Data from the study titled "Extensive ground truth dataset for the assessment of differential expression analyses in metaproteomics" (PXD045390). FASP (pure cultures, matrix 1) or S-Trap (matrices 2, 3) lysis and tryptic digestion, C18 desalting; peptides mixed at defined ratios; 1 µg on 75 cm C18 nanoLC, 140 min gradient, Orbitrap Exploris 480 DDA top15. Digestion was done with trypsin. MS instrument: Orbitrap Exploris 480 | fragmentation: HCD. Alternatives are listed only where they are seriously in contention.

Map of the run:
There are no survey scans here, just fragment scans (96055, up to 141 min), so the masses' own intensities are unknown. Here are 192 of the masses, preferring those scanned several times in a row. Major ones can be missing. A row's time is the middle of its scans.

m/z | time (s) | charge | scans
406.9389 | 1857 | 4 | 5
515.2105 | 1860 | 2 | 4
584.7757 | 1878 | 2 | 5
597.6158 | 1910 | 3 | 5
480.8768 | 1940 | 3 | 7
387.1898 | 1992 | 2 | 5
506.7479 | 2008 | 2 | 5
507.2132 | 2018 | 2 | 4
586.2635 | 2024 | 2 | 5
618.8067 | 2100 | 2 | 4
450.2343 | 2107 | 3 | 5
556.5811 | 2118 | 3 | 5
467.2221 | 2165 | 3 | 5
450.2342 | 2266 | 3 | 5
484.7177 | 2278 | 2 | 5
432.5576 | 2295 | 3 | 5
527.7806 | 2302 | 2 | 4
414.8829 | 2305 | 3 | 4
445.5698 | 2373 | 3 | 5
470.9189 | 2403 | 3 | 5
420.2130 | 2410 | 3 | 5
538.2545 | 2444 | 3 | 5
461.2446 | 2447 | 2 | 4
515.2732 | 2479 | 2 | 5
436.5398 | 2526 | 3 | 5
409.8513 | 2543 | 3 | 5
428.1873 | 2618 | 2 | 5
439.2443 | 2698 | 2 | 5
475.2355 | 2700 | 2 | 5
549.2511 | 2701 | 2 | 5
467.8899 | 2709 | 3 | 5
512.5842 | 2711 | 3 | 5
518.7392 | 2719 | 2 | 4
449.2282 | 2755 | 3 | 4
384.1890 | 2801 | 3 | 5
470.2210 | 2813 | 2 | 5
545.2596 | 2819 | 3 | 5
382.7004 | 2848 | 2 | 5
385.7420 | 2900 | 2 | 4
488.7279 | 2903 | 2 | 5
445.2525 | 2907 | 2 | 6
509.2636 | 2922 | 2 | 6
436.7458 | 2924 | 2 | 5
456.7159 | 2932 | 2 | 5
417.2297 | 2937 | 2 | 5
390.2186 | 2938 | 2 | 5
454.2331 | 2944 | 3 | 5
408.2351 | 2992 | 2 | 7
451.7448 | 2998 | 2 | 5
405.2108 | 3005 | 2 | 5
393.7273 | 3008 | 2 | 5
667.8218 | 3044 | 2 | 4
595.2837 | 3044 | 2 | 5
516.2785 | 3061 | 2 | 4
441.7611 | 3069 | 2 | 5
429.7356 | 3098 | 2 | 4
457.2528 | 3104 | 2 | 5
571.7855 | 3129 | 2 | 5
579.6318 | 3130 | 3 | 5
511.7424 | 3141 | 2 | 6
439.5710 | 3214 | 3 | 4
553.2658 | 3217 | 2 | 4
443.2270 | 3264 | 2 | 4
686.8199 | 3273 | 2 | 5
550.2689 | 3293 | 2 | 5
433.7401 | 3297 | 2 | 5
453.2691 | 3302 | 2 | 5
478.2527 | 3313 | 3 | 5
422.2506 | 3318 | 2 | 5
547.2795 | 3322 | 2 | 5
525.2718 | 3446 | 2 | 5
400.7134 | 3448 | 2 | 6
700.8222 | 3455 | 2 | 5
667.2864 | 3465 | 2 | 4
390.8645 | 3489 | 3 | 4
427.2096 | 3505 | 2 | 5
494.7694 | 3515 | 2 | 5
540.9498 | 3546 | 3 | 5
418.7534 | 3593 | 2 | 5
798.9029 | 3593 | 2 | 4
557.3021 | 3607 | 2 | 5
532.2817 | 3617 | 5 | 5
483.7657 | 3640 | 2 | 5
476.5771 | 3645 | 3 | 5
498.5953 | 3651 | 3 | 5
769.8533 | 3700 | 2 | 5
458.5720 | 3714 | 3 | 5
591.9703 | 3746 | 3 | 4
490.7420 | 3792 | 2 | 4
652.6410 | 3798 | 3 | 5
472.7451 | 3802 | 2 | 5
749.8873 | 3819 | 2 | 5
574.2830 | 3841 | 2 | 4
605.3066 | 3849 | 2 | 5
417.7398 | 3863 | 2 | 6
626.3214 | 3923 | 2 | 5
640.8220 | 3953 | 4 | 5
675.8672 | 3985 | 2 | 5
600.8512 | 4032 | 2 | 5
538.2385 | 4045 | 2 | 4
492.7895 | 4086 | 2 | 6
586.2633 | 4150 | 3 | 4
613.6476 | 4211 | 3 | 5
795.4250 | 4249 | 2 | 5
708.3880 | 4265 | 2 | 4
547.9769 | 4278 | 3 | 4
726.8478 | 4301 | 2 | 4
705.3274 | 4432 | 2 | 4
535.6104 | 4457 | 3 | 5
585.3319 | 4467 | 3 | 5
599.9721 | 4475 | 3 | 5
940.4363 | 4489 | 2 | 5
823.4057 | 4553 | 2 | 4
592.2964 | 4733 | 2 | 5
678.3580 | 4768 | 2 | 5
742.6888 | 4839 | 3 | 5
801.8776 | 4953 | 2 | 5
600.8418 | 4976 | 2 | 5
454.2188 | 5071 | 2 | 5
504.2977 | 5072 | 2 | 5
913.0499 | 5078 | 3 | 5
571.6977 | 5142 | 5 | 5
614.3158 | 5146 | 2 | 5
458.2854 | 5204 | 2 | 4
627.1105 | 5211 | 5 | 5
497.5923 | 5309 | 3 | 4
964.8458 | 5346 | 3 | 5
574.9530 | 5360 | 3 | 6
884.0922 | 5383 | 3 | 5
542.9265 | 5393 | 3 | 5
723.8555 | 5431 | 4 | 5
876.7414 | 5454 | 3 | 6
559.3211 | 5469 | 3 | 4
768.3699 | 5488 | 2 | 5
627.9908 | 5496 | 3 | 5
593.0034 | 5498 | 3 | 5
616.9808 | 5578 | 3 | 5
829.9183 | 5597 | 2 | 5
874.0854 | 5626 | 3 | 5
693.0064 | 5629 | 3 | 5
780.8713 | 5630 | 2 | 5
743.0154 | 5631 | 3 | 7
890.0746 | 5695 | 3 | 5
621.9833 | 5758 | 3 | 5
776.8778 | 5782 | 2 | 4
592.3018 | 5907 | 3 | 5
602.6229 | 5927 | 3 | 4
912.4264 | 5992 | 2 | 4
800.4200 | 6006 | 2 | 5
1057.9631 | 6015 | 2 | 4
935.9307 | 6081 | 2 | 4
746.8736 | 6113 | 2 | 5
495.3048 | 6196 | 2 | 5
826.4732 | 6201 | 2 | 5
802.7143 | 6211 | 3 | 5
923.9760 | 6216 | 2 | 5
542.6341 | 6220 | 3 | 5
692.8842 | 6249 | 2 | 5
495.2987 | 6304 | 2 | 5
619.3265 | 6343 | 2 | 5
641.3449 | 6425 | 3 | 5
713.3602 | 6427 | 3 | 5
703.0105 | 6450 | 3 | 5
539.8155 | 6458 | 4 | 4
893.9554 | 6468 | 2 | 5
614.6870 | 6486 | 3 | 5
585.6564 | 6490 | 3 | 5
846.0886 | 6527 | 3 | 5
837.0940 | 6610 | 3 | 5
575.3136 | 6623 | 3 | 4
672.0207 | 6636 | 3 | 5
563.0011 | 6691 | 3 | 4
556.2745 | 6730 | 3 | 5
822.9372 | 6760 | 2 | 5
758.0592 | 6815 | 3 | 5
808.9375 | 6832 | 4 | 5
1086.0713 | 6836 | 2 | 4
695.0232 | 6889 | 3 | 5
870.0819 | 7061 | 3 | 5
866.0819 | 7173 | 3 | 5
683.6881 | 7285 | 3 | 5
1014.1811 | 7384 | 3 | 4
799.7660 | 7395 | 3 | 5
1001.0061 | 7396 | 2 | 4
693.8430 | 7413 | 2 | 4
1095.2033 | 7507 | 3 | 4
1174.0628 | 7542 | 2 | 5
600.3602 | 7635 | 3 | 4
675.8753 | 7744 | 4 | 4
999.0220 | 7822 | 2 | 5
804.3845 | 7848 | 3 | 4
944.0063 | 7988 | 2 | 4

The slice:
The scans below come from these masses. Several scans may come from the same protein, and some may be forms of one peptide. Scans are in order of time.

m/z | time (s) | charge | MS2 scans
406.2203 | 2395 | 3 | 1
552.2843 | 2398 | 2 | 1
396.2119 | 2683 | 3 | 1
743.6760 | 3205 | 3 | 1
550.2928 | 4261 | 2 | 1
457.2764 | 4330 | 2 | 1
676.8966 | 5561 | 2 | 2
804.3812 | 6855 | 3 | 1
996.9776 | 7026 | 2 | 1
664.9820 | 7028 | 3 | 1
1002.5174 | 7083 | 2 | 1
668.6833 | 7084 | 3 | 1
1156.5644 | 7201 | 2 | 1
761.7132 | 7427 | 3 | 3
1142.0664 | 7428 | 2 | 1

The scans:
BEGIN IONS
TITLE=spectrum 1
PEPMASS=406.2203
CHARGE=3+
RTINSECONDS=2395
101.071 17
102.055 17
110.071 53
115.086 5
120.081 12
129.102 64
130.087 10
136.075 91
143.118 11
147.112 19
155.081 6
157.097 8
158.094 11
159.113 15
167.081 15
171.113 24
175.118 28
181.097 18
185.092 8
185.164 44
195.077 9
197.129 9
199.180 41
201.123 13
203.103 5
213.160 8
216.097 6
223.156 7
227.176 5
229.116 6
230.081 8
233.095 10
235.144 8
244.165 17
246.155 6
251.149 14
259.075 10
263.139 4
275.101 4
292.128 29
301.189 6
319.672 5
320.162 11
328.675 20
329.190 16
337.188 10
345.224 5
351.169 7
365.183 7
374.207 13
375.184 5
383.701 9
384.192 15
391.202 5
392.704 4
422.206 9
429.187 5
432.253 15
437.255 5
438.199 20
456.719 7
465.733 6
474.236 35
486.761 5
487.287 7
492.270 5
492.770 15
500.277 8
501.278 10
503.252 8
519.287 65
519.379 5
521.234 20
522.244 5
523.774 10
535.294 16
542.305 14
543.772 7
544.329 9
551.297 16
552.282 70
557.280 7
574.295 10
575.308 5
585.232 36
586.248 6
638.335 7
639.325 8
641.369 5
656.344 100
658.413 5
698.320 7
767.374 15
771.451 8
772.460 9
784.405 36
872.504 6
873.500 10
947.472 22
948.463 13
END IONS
Match: IGVYQHSSVAR (confidence 99%)
Marked peaks:
101.071  imm. Q
110.071  imm. H
129.102  internal-GV-CO
136.075  imm. Y
143.118  a2+
157.097  internal-GV
158.094  y1-NH3+
171.113  b2+
175.118  y1+
235.144  internal-VY-CO
246.155  y2+
263.139  internal-VY
292.128  internal-YQ
319.672  y6-H2O++
320.162  y6-NH3++
328.675  y6++
345.224  y3+
383.701  y7-H2O++
384.192  b7-H2O++
392.704  y7++
429.187  internal-YQH
432.253  y4+
474.236  y8++
501.278  y5-H2O+
519.287  y5+
523.774  y9++
543.772  y10-NH3++
552.282  y10++
638.335  y6-H2O+
639.325  y6-NH3+
656.344  y6+
767.374  b7-H2O+
784.405  y7+
947.472  y8+
Apparently also in the isolation window: RSQLGVAEAAGR (3+, m/z 405.56): y5+ 503.252, b5+ 542.305, y6+ 574.295, b6+ 641.369

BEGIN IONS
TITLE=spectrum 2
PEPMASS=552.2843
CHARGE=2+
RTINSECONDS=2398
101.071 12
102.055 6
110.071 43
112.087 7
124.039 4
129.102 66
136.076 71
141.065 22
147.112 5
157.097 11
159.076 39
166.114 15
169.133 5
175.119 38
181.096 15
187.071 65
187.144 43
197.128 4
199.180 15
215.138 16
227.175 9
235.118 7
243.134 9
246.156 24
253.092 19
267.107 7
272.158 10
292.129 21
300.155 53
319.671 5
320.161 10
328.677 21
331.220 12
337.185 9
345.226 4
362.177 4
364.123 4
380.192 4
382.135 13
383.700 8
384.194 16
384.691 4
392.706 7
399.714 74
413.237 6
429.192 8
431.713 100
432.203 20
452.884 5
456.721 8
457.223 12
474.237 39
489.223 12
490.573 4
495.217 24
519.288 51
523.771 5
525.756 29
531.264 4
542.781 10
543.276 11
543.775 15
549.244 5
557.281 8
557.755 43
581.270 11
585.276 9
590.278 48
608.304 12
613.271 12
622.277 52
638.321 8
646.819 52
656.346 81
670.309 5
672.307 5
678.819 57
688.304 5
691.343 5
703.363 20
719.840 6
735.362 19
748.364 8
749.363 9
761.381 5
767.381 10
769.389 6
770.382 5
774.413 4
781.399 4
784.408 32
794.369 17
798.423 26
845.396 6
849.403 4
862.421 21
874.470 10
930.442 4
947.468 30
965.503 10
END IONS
Compared with scan 1, this peptide measures about 113.09 Da lighter. The peaks in common include scan 1's y5+, y6+, y6++, y7+, y7++, y8+, y8++ and y9++.
Match: GVYQHSSVAR (confidence 99%)
Marked peaks:
101.071  imm. Q
110.071  imm. H
112.087  imm. R-NH3
129.102  a2+
136.076  imm. Y
157.097  b2+
175.119  y1+
246.156  y2+
319.671  y6-H2O++
320.161  b3+
328.677  y6++
345.226  y3+
383.700  y7-H2O++
384.194  y7-NH3++
392.706  y7++
474.237  y8++
519.288  y5+
523.771  y9++
543.276  precursor-H2O++
543.775  precursor-NH3++
557.281  a5+
585.276  b5+
656.346  y6+
672.307  b6+
767.381  y7-NH3+
784.408  y7+
930.442  y8-NH3+
947.468  y8+

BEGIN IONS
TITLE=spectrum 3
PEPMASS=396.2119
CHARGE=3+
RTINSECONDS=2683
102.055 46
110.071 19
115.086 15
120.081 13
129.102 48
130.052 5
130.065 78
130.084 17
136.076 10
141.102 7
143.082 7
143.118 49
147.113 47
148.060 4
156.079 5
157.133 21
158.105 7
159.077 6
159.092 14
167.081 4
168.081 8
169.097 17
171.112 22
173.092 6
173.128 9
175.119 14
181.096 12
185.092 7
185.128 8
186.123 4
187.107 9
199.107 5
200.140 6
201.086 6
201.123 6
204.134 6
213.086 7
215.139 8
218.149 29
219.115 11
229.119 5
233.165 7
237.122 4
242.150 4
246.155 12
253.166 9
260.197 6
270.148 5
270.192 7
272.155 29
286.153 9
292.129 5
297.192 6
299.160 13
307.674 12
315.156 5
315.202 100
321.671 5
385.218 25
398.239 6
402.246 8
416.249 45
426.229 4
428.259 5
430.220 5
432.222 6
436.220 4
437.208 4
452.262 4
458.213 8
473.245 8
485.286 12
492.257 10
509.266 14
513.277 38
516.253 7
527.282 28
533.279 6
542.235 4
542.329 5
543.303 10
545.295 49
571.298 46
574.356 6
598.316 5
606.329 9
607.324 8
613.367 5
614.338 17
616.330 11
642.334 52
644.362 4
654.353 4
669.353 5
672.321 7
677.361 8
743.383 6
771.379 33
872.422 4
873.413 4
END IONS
Match: IRDWAETPAK (confidence 99%)
Marked peaks:
102.055  imm. E
129.102  y1-H2O+
130.084  y1-NH3+
147.113  y1+
158.105  y3++
159.092  imm. W
200.140  y2-H2O+
201.123  y2-NH3+
218.149  y2+
253.166  b2-NH3+
270.192  b2+
286.153  b4++
297.192  y3-H2O+
315.202  y3+
321.671  b5++
385.218  b3+
398.239  y4-H2O+
416.249  y4+
458.213  internal-RDW
527.282  y5-H2O+
543.303  a4+
545.295  y5+
571.298  b4+
598.316  y6-H2O+
614.338  a5+
616.330  y6+
642.334  b5+
743.383  a6+
771.379  b6+
872.422  b7+

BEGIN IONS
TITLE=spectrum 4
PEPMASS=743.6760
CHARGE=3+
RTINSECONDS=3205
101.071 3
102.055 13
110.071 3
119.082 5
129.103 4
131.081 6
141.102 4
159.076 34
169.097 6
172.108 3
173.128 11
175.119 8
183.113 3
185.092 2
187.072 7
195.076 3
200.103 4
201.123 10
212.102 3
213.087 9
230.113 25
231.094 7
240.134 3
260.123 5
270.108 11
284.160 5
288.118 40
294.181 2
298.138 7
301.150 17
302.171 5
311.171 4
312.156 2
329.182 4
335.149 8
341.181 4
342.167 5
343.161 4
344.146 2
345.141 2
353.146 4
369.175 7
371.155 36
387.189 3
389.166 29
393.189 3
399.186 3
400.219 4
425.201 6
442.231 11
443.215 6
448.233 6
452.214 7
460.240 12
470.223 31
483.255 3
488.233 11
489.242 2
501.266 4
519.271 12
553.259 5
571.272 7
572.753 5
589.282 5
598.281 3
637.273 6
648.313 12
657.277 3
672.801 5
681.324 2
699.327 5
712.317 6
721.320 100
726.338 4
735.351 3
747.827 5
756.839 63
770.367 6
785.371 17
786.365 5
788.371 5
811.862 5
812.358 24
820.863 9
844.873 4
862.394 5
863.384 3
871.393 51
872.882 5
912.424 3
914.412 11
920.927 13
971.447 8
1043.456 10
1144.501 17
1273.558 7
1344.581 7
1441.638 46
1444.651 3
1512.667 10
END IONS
Match: TGETVTQAPAETEEHEAIC[+57.0215]R (confidence 99%)
Marked peaks:
101.071  imm. Q
102.055  imm. E
110.071  imm. H
131.081  a2+
141.102  internal-AP-CO
159.076  b2+
169.097  internal-AP
172.108  internal-QA-CO
173.128  internal-TV-CO
175.119  y1+
183.113  internal-TV-H2O
187.072  internal-GE
200.103  internal-QA
201.123  internal-TV
212.102  internal-TQ-H2O
230.113  internal-TQ
240.134  internal-APA
260.123  a3+
270.108  b3-H2O+
284.160  internal-TVT-H2O
288.118  b3+
298.138  internal-PAE
301.150  internal-TQA
302.171  internal-TVT
311.171  internal-VTQ-H2O
329.182  internal-VTQ
335.149  y2+
369.175  internal-APAE
371.155  b4-H2O+
387.189  internal-GETV
389.166  b4+
393.189  y6++
399.186  internal-PAET
400.219  internal-VTQA
448.233  y3+
460.240  a5+
470.223  b5-H2O+
488.233  b5+
519.271  y4+
571.272  b6-H2O+
572.753  y9++
589.282  b6+
637.273  y10++
648.313  y5+
672.801  y11++
699.327  b7-H2O+
712.317  y12-H2O++
721.320  y12++
747.827  y13-H2O++
756.839  y13++
770.367  b8-H2O+
785.371  y6+
788.371  b8+
811.862  y14-H2O++
812.358  y14-NH3++
820.863  y14++
862.394  y15-H2O++
871.393  y15++
914.412  y7+
920.927  y16++
971.447  y17++
1043.456  y8+
1144.501  y9+
1344.581  y11+
1441.638  y12+
1444.651  b14+
1512.667  y13+

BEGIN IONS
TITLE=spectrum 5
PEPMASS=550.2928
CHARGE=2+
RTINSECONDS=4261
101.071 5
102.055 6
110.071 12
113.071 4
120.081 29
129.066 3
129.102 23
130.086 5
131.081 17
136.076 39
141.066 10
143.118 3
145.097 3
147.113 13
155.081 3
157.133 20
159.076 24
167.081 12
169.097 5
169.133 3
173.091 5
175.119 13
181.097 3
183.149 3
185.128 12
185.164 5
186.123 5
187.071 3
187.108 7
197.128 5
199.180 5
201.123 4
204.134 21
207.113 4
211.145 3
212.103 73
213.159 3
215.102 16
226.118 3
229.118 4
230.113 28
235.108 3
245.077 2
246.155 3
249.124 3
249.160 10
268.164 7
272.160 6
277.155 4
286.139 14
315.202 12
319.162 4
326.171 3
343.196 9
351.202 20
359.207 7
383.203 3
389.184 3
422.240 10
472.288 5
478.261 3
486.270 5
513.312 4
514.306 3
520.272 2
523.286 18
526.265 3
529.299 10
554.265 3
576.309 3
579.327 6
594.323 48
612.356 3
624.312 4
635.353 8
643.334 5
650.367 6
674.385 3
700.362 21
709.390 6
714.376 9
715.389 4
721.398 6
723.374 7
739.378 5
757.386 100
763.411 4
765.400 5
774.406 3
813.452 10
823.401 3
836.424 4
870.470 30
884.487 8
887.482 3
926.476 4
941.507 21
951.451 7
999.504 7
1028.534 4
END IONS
Match: ASALYATAFGK (confidence 99%)
Marked peaks:
120.081  imm. F
129.102  y1-H2O+
130.086  y1-NH3+
131.081  a2+
136.076  imm. Y
141.066  b2-H2O+
145.097  internal-AT-CO
147.113  y1+
155.081  internal-AT-H2O
157.133  internal-AL-CO
159.076  b2+
173.091  internal-AT
185.128  internal-AL
186.123  y2-H2O+
187.108  y2-NH3+
204.134  y2+
207.113  internal-YA-CO
212.103  b3-H2O+
230.113  b3+
235.108  internal-YA
249.160  internal-LY-CO
272.160  internal-SAL
277.155  internal-LY
315.202  a4+
343.196  b4+
351.202  y3+
422.240  y4+
523.286  y5+
576.309  y6-H2O+
594.323  y6+
739.378  y7-H2O+
757.386  y7+
870.470  y8+
941.507  y9+
1028.534  y10+

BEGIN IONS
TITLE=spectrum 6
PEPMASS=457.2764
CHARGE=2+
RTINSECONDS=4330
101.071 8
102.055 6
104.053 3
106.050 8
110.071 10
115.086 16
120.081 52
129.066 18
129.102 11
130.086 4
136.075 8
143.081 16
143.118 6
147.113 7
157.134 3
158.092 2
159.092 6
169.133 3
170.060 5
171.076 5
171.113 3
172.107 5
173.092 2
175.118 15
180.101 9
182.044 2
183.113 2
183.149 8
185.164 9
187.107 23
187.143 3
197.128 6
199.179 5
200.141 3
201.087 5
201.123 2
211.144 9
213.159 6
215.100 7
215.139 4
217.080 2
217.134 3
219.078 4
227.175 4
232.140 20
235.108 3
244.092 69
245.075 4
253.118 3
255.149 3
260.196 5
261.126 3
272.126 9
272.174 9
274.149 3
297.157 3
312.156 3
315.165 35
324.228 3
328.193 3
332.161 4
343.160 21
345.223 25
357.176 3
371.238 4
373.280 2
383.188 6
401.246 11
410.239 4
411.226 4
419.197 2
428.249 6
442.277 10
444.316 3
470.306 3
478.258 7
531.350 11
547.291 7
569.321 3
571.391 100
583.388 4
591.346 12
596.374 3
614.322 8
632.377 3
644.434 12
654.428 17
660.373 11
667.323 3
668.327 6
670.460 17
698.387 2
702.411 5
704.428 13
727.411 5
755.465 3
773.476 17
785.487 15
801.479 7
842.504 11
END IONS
Match: AGDVILIGR (confidence 99%)
Marked peaks:
101.071  a2+
129.066  b2+
158.092  y1-NH3+
175.118  y1+
232.140  y2+
244.092  b3+
272.126  internal-GDV
315.165  a4+
328.193  y3-NH3+
343.160  b4+
345.223  y3+
571.391  y5+
670.460  y6+
785.487  y7+
842.504  y8+

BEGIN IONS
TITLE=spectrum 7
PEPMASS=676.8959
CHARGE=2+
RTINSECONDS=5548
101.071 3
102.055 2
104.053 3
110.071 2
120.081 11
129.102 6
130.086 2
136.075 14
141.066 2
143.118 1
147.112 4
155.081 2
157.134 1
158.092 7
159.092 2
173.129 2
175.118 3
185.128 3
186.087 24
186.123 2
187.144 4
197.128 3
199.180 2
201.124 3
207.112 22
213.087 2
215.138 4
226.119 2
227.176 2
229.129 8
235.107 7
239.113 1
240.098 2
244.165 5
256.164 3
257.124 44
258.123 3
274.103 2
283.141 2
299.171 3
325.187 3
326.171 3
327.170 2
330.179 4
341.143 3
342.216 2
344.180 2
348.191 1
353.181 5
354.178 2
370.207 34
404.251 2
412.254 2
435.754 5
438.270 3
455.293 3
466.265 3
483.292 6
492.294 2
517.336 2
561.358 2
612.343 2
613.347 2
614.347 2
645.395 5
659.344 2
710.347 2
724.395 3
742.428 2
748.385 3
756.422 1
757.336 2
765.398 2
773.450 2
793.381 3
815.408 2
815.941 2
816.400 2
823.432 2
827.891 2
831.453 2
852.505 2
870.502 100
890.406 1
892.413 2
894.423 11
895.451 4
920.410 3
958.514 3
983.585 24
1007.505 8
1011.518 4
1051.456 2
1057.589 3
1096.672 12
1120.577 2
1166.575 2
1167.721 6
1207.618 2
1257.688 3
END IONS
Match: NAALLPQGALSGLK (confidence 99%)
Marked peaks:
101.071  imm. Q
129.102  y1-H2O+
130.086  y1-NH3+
147.112  y1+
157.134  internal-AL-CO
158.092  a2+
173.129  internal-LS-CO
185.128  internal-AL
186.087  b2+
199.180  internal-LL-CO
201.124  internal-LS
226.119  internal-PQ
227.176  internal-LL
229.129  a3+
239.113  b3-H2O+
240.098  b3-NH3+
256.164  internal-AAL
257.124  b3+
283.141  internal-PQG
342.216  a4+
353.181  b4-NH3+
354.178  internal-PQGA
370.207  b4+
404.251  y4+
435.754  y9++
455.293  a5+
466.265  b5-NH3+
483.292  b5+
492.294  y10++
517.336  y5+
645.395  y7+
756.422  y8-NH3+
773.450  y8+
870.502  y9+
983.585  y10+
1096.672  y11+
Apparently also in the isolation window: FSILTDAYAEPK (2+, m/z 677.85): b2+ 235.107, y2+ 244.165, b3+ 348.191, b7+ 748.385, y8+ 894.423, y9+ 1007.505, y11+ 1207.618

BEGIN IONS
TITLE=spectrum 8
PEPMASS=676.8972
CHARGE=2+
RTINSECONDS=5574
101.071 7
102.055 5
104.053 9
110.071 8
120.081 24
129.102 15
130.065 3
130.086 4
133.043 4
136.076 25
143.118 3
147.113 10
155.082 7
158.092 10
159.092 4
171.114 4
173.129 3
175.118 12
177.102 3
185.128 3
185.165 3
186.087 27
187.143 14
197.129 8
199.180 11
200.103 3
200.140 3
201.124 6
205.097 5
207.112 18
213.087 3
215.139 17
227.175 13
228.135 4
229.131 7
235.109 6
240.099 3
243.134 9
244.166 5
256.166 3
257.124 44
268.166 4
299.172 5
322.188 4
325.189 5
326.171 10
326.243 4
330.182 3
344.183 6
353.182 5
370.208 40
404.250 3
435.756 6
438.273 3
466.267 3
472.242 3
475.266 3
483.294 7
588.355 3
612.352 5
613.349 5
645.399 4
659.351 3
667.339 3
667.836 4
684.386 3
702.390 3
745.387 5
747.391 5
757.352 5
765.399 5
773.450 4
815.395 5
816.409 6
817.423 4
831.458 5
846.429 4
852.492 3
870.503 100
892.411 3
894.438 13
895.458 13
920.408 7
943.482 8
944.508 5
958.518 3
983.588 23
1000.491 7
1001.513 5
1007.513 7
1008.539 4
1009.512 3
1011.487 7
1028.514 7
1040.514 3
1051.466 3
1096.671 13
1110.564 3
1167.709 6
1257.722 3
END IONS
The same precursor as scan 7 and at about the same time. Recurring here: scan 7's b5+, y1+, y4+, y8+, y9+, y9++, y10+ and y11+.
Match: NAALLPQGALSGLK (confidence 99%)
Marked peaks:
101.071  imm. Q
129.102  y1-H2O+
130.086  y1-NH3+
147.113  y1+
158.092  a2+
186.087  b2+
229.131  a3+
240.099  b3-NH3+
256.166  internal-AAL
257.124  b3+
353.182  b4-NH3+
370.208  b4+
404.250  y4+
435.756  y9++
466.267  b5-NH3+
483.294  b5+
773.450  y8+
852.492  y9-H2O+
870.503  y9+
983.588  y10+
1096.671  y11+
1167.709  y12+

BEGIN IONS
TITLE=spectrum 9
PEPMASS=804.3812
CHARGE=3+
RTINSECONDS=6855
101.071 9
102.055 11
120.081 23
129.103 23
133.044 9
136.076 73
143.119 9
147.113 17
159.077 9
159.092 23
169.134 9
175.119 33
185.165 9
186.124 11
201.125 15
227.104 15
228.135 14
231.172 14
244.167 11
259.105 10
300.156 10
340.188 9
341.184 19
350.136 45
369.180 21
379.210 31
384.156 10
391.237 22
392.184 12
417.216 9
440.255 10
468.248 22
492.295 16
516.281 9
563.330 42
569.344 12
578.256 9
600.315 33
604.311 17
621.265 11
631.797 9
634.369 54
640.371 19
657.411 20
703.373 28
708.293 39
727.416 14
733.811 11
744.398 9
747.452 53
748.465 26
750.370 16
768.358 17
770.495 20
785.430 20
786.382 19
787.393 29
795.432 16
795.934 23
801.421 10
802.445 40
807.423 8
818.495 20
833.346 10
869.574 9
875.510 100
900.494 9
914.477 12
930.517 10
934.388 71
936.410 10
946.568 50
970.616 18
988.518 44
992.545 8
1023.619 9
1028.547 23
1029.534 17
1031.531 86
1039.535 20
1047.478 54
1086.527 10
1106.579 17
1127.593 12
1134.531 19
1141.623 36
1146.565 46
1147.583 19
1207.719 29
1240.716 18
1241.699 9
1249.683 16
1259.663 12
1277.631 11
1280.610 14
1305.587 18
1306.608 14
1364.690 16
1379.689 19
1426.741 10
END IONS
Match: DFRDSSPEISGNC[+57.0215]AGALAALGFR (confidence 99%)
Marked peaks:
102.055  imm. E
120.081  imm. F
133.044  imm. C(cam)
175.119  y1+
259.105  b4-NH3++
340.188  internal-PEI
379.210  y3+
492.295  y4+
563.330  y5+
621.265  b5+
634.369  y6+
708.293  b6+
747.452  y7+
818.495  y8+
875.510  y9+
934.388  b8+
1047.478  b9+
1106.579  y11+
1277.631  y13+
1305.587  b12+
1364.690  y14+

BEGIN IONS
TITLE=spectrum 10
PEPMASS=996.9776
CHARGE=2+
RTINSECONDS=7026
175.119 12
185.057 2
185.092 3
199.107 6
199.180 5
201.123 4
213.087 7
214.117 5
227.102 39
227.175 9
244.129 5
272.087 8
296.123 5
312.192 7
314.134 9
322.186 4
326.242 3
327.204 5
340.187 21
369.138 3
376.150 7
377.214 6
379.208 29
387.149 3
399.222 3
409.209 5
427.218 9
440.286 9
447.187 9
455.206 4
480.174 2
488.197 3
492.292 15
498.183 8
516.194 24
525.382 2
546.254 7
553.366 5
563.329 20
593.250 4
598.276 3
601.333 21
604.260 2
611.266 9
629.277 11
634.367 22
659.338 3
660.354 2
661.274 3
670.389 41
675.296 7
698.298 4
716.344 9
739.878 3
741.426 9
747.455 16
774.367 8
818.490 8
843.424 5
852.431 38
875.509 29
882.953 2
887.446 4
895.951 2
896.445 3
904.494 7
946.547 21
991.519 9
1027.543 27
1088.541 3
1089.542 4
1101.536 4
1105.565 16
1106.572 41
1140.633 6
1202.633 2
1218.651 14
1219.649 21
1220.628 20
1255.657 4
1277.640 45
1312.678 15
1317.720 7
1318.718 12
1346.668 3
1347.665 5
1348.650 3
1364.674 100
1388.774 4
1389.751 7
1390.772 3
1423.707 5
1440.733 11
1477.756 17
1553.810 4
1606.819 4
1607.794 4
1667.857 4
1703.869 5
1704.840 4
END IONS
Against scan 9, the neutral mass is about 418.18 Da lighter. The peaks in common include that scan's y5+, y6+, y7+, y8+, y9+, y11+, y13+ and y14+. Moved by the same mass: that scan's b8+ to 516.194 (b5+ here).
Match: DSSPEISGNC[+57.0215]AGALAALGFR (confidence 99%)
Marked peaks:
175.119  y1+
185.057  b2-H2O+
185.092  internal-SP
199.107  internal-PE-CO
201.123  internal-IS
227.102  internal-PE
272.087  b3-H2O+
296.123  internal-SPE-H2O
314.134  internal-SPE
322.186  y2+
327.204  internal-ALAA
340.187  internal-PEI
369.138  b4-H2O+
379.208  y3+
387.149  b4+
427.218  internal-SPEI
488.197  a5+
492.292  y4+
498.183  b5-H2O+
516.194  b5+
563.329  y5+
611.266  b6-H2O+
629.277  b6+
634.367  y6+
698.298  b7-H2O+
747.455  y7+
818.490  y8+
843.424  y17-H2O++
852.431  y17++
875.509  y9+
895.951  y18++
896.445  y18++ 13C
946.547  y10+
1089.542  y11-NH3+
1106.572  y11+
1220.628  y12+
1277.640  y13+
1346.668  y14-H2O+
1347.665  y14-H2O+ 13C
1364.674  y14+
1477.756  y15+
Apparently also in the isolation window: DLPDYAVLNSYAPPVTTR (2+, m/z 996.51): y3+ 377.214, b5+ 604.260, y6+ 670.389, b6+ 675.296, y7+ 741.426, b7+ 774.367, b8+ 887.446, y8+ 904.494, y9+ 991.519, y10+ 1105.565, y11+ 1218.651, y12+ 1317.720

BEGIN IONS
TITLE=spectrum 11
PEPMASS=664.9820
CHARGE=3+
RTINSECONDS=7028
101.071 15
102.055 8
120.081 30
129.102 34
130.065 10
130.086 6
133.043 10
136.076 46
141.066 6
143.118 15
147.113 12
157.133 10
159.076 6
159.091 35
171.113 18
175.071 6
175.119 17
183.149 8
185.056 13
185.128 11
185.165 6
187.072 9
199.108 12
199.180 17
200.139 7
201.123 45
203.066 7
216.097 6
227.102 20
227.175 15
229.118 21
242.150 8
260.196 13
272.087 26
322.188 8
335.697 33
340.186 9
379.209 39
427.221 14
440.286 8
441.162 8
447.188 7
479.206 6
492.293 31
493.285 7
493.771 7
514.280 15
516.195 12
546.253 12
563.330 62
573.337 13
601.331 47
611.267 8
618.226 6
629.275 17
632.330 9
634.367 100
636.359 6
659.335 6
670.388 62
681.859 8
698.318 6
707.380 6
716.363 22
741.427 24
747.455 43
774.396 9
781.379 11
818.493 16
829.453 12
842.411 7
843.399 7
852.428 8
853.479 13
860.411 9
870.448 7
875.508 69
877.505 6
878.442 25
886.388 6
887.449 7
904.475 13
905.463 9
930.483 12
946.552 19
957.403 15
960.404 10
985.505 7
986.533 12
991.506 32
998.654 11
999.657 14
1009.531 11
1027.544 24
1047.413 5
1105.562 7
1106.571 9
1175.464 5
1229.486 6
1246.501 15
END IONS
The same neutral mass as scan 10, at another charge and at about the same time. Recurring here: scan 10's y5+, y6+, y7+, y8+, y9+, y10+, y11+ and y17++.
Match: DSSPEISGNC[+57.0215]AGALAALGFR (confidence 90%)
Marked peaks:
102.055  imm. E
120.081  imm. F
133.043  imm. C(cam)
175.071  a2+
175.119  y1+
185.056  b2-H2O+
203.066  b2+
242.150  internal-GAL
272.087  b3-H2O+
322.188  y2+
340.186  internal-PEI
379.209  y3+
427.221  internal-SPEI
492.293  y4+
516.195  b5+
563.330  y5+
611.267  b6-H2O+
629.275  b6+
634.367  y6+
747.455  y7+
818.493  y8+
852.428  y17++
875.508  y9+
946.552  y10+
1047.413  b10+
1106.571  y11+
1175.464  b12+
1229.486  b13-NH3+
1246.501  b13+
Apparently also in the isolation window: IIVNIQGDLPTIDPETVR (3+, m/z 665.04): b2+ 227.175, b4+ 440.286, y5+ 601.331, y6+ 716.363, b8+ 853.479, y8+ 930.483, y9+ 1027.544

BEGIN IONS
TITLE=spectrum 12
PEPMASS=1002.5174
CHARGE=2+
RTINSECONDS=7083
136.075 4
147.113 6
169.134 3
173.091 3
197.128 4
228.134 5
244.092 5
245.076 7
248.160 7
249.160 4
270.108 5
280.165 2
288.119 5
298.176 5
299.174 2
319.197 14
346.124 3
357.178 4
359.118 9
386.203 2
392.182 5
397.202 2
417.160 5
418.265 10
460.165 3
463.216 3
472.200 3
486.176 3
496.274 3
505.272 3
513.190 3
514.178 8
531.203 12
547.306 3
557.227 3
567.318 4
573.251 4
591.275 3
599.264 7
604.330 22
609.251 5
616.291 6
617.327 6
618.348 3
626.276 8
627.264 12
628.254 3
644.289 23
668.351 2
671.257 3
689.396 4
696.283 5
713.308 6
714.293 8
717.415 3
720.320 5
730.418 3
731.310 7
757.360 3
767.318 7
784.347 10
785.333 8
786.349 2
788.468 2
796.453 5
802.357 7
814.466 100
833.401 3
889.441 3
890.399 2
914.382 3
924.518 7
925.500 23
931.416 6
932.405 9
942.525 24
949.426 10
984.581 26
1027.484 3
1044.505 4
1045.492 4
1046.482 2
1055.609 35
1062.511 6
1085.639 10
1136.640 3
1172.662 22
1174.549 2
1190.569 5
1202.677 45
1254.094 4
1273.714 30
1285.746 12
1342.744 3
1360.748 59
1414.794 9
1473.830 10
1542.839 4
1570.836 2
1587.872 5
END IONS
Match: ATDENLSAFLQPIGEVATK (confidence 80%); alternatively ASEENLSAFLQPIGEVATK (confidence 20%)
Another sequence also explains some of the peaks.
Marked peaks under the best match:
147.113  y1+
173.091  b2+
228.134  internal-NL
244.092  internal-EN
245.076  internal-DE
248.160  y2+
270.108  b3-H2O+
288.119  b3+
319.197  y3+
346.124  internal-TDE
357.178  internal-ENL
359.118  internal-DEN
386.203  internal-NLSA
417.160  b4+
418.265  y4+
460.165  internal-TDEN
472.200  internal-DENL
496.274  internal-PIGEV
513.190  b5-H2O+
514.178  b5-NH3+
531.203  b5+
547.306  y5+
604.330  y6+
616.291  a6+
626.276  b6-H2O+
627.264  b6-NH3+
644.289  b6+
713.308  b7-H2O+
714.293  b7-NH3+
717.415  y7+
784.347  b8-H2O+
785.333  b8-NH3+
796.453  y8-H2O+
802.357  b8+
814.466  y8+
924.518  y9-H2O+
925.500  y9-NH3+
931.416  b9-H2O+
932.405  b9-NH3+
942.525  y9+
949.426  b9+
1044.505  b10-H2O+
1045.492  b10-NH3+
1055.609  y10+
1062.511  b10+
1190.569  b11+
1202.677  y11+
1273.714  y12+
1342.744  y13-H2O+
1360.748  y13+
1473.830  y14+
1570.836  y15-NH3+
1587.872  y15+

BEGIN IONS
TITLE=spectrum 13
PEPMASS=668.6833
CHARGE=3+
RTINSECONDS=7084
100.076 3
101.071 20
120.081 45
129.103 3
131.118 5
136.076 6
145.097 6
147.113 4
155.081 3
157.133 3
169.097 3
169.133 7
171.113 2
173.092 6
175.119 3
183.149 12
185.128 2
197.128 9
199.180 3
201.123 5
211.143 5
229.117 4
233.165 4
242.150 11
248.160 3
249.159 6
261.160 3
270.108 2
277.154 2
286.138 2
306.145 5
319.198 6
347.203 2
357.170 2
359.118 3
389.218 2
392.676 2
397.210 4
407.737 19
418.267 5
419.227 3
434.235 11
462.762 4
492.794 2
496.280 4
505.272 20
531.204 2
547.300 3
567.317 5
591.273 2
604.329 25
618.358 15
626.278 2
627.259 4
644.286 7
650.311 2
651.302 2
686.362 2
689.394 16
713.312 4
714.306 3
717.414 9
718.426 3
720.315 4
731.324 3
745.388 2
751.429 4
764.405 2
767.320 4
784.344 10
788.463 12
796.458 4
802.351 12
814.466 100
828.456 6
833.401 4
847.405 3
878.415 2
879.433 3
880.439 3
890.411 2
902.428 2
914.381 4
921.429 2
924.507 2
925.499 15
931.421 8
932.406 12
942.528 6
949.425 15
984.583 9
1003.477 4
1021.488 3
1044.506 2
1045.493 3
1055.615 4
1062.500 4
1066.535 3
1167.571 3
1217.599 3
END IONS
Match: ATDENLSAFLQPIGEVATK (confidence 98%)
Marked peaks:
101.071  imm. Q
120.081  imm. F
129.103  y1-H2O+
145.097  a2+
147.113  y1+
155.081  b2-H2O+
171.113  internal-IG
173.092  b2+
183.149  internal-PI-CO
201.123  y4-NH3++
211.143  internal-PI
229.117  internal-EV
233.165  internal-FL-CO
242.150  internal-LQ
248.160  y2+
261.160  internal-FL
270.108  b3-H2O+
286.138  internal-GEV
306.145  internal-SAF
319.198  y3+
359.118  internal-DEN
389.218  internal-FLQ
397.210  internal-PIGE
407.737  y8++
418.267  y4+
419.227  internal-LSAF
462.762  y9-H2O++
496.280  internal-PIGEV
531.204  b5+
567.317  internal-PIGEVA
604.329  y6+
626.278  b6-H2O+
627.259  b6-NH3+
644.286  b6+
713.312  b7-H2O+
717.414  y7+
731.324  b7+
784.344  b8-H2O+
796.458  y8-H2O+
802.351  b8+
814.466  y8+
921.429  a9+
924.507  y9-H2O+
925.499  y9-NH3+
931.421  b9-H2O+
932.406  b9-NH3+
942.528  y9+
949.425  b9+
1044.506  b10-H2O+
1045.493  b10-NH3+
1055.615  y10+
1062.500  b10+

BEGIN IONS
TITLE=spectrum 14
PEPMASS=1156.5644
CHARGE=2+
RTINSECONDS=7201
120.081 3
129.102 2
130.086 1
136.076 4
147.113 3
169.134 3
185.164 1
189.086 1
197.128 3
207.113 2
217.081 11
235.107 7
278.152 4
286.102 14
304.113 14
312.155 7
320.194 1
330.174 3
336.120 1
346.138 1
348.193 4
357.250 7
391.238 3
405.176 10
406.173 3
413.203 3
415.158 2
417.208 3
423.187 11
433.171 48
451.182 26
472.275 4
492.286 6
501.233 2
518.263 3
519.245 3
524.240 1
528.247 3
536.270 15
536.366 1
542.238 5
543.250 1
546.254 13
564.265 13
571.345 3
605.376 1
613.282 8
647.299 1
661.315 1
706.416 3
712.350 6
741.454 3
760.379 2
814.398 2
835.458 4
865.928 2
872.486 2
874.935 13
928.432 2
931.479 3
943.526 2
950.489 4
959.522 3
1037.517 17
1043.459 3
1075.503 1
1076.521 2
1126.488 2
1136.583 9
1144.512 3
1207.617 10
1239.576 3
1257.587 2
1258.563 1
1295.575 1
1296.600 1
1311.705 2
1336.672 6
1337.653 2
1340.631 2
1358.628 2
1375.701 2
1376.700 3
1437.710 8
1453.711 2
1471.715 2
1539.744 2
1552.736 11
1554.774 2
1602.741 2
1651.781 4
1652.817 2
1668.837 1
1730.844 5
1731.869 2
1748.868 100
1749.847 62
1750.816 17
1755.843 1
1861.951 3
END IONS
Match: SESFIPVDTEAVSDETITLMK (confidence 99%)
Marked peaks:
120.081  imm. F
129.102  y1-H2O+
130.086  y1-NH3+
147.113  y1+
169.134  internal-PV-CO
189.086  a2+
197.128  internal-PV
207.113  internal-SF-CO
217.081  b2+
235.107  internal-SF
278.152  y2+
286.102  b3-H2O+
304.113  b3+
312.155  internal-PVD
348.193  internal-SFI
391.238  y3+
413.203  internal-PVDT
423.187  a4+
433.171  b4-H2O+
451.182  b4+
492.286  y4+
536.270  a5+
546.254  b5-H2O+
564.265  b5+
605.376  y5+
613.282  internal-PVDTEA
661.315  b6+
706.416  y6+
760.379  b7+
835.458  y7+
865.928  y16-H2O++
874.935  y16++
931.479  y17++
950.489  y8+
1037.517  y9+
1136.583  y10+
1207.617  y11+
1257.587  b12-H2O+
1336.672  y12+
1437.710  y13+
1552.736  y14+
1651.781  y15+
1730.844  y16-H2O+
1748.868  y16+
1861.951  y17+
Apparently also in the isolation window: VLDKNEDNFGYNAQTSEYGDM[+15.9949]IAMGIVDPLK (3+, m/z 1155.20): y3+ 357.250, y4+ 472.275, y5+ 571.345, y7+ 741.454, b7+ 814.398, y8+ 872.486, b8+ 928.432, y9+ 943.526, b9+ 1075.503, y13+ 1375.701

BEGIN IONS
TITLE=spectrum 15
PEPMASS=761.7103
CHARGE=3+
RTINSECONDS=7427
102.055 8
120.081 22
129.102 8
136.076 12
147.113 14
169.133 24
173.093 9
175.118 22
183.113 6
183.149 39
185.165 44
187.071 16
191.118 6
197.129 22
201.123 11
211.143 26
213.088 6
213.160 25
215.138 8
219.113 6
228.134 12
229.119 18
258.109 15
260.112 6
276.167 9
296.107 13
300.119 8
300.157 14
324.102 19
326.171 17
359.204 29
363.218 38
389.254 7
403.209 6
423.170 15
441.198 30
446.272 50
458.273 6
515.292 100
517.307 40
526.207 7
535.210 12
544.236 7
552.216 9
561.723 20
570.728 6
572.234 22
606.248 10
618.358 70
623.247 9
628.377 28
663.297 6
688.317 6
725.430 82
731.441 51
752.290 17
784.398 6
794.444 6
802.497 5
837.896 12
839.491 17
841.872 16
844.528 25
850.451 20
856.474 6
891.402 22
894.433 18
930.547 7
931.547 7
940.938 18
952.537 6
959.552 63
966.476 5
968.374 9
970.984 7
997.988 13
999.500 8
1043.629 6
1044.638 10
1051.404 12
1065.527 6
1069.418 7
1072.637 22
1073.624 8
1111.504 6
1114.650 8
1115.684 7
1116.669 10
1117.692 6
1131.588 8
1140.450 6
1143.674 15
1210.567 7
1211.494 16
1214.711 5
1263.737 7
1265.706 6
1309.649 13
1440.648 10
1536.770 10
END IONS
Match: C[+57.0215]YVEAESETAALDLLTAGLTR (confidence 99%)
Marked peaks:
102.055  imm. E
136.076  imm. Y
175.118  y1+
276.167  y2+
296.107  a2+
300.157  internal-VEA
324.102  b2+
389.254  y3+
423.170  b3+
446.272  y4+
517.307  y5+
552.216  b4+
618.358  y6+
623.247  b5+
731.441  y7+
752.290  b6+
844.528  y8+
959.552  y9+
968.374  b8+
1051.404  b9-H2O+
1069.418  b9+
1072.637  y10+
1140.450  b10+
1143.674  y11+
1211.494  b11+
1214.711  y12+
Apparently also in the isolation window: IVPVEDMPFLEDGTHVDVVLNPLGVPSR (4+, m/z 761.90): b2+ 213.160, y3+ 359.204, y4+ 458.273, y5+ 515.292, y6+ 628.377, y7+ 725.430

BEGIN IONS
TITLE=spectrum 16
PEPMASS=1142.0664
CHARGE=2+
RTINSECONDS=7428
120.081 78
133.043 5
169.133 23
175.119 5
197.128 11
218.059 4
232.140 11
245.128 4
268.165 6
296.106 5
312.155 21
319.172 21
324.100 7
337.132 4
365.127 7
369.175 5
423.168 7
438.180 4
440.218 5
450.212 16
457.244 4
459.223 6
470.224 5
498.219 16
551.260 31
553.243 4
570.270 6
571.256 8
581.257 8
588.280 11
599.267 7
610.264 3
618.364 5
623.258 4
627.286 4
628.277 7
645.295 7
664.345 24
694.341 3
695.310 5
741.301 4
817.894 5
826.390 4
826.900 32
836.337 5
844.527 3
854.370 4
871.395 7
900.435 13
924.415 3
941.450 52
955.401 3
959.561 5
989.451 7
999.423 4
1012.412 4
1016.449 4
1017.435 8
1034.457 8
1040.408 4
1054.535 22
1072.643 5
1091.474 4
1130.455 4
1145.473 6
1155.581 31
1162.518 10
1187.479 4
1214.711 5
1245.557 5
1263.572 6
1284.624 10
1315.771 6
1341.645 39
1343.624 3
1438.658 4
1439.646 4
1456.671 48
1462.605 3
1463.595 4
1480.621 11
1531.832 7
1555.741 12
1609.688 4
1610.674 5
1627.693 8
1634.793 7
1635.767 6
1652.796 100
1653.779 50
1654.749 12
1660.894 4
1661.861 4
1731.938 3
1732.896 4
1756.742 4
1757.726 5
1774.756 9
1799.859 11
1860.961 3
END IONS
Same neutral mass as scan 15, at another charge and at about the same time. Shared peaks include that scan's b3+, b5+, y1+, y6+, y8+, y9+, y10+ and y12+.
Match: C[+57.0215]YVEAESETAALDLLTAGLTR (confidence 90%)
Marked peaks:
133.043  a1+
175.119  y1+
296.106  a2+
324.100  b2+
423.168  b3+
618.364  y6+
623.258  b5+
844.527  y8+
959.561  y9+
1072.643  y10+
1214.711  y12+
1315.771  y13+
1531.832  y15+
1660.894  y16+
1731.938  y17+
1860.961  y18+
Apparently also in the isolation window: ATIGNMGPEYGATC[+57.0215]GFFPVDGETINYLTMSGR (3+, m/z 1142.85): y2+ 232.140, y3+ 319.172, y4+ 450.212, b5+ 457.244, y5+ 551.260, b6+ 588.280, y6+ 664.345, y8+ 941.450, y9+ 1054.535, y10+ 1155.581, b12+ 1162.518, b13+ 1263.572, y11+ 1284.624, y12+ 1341.645, b15+ 1480.621, y14+ 1555.741, b16+ 1627.693, y15+ 1652.796, b17+ 1774.756

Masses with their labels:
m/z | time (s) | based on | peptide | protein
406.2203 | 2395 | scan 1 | IGVYQHSSVAR | mannose-1-phosphate guanylyltransferase (Q1MD16)
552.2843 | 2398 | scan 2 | GVYQHSSVAR | mannose-1-phosphate guanylyltransferase (Q1MD16)
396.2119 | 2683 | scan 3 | IRDWAETPAK | mannose-1-phosphate guanylyltransferase (Q1MD16)
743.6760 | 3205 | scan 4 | TGETVTQAPAETEEHEAIC[+57.0215]R | mannose-1-phosphate guanylyltransferase (Q1MD16)
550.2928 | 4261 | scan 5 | ASALYATAFGK | mannose-1-phosphate guanylyltransferase (Q1MD16)
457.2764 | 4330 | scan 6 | AGDVILIGR | mannose-1-phosphate guanylyltransferase (Q1MD16)
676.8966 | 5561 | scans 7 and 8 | NAALLPQGALSGLK | mannose-1-phosphate guanylyltransferase (Q1MD16)
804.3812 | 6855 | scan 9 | DFRDSSPEISGNC[+57.0215]AGALAALGFR | mannose-1-phosphate guanylyltransferase (Q1MD16)
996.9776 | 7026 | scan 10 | DSSPEISGNC[+57.0215]AGALAALGFR | mannose-1-phosphate guanylyltransferase (Q1MD16)
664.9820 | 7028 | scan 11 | DSSPEISGNC[+57.0215]AGALAALGFR | mannose-1-phosphate guanylyltransferase (Q1MD16)
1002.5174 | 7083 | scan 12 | ATDENLSAFLQPIGEVATK (uncertain) | mannose-1-phosphate guanylyltransferase (Q1MD16), if the peptide is right
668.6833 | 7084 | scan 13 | ATDENLSAFLQPIGEVATK | mannose-1-phosphate guanylyltransferase (Q1MD16)
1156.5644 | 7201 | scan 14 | SESFIPVDTEAVSDETITLMK | mannose-1-phosphate guanylyltransferase (Q1MD16)
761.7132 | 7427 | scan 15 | C[+57.0215]YVEAESETAALDLLTAGLTR | mannose-1-phosphate guanylyltransferase (Q1MD16)
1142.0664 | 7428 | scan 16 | C[+57.0215]YVEAESETAALDLLTAGLTR | mannose-1-phosphate guanylyltransferase (Q1MD16)

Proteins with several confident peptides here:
- Scans 1, 2, 3, 4, 5, 6, 7, 8, 9, 10, 11, 13, 14, 15 and 16: 12 peptides of mannose-1-phosphate guanylyltransferase (RL3674, Q1MD16, Rhizobium johnstonii). These scans cover residues 43-53, 63-94, 159-178, 185-209, 229-249, 423-441 and 470-500 of its 987 residues. Scan 12 may belong here too.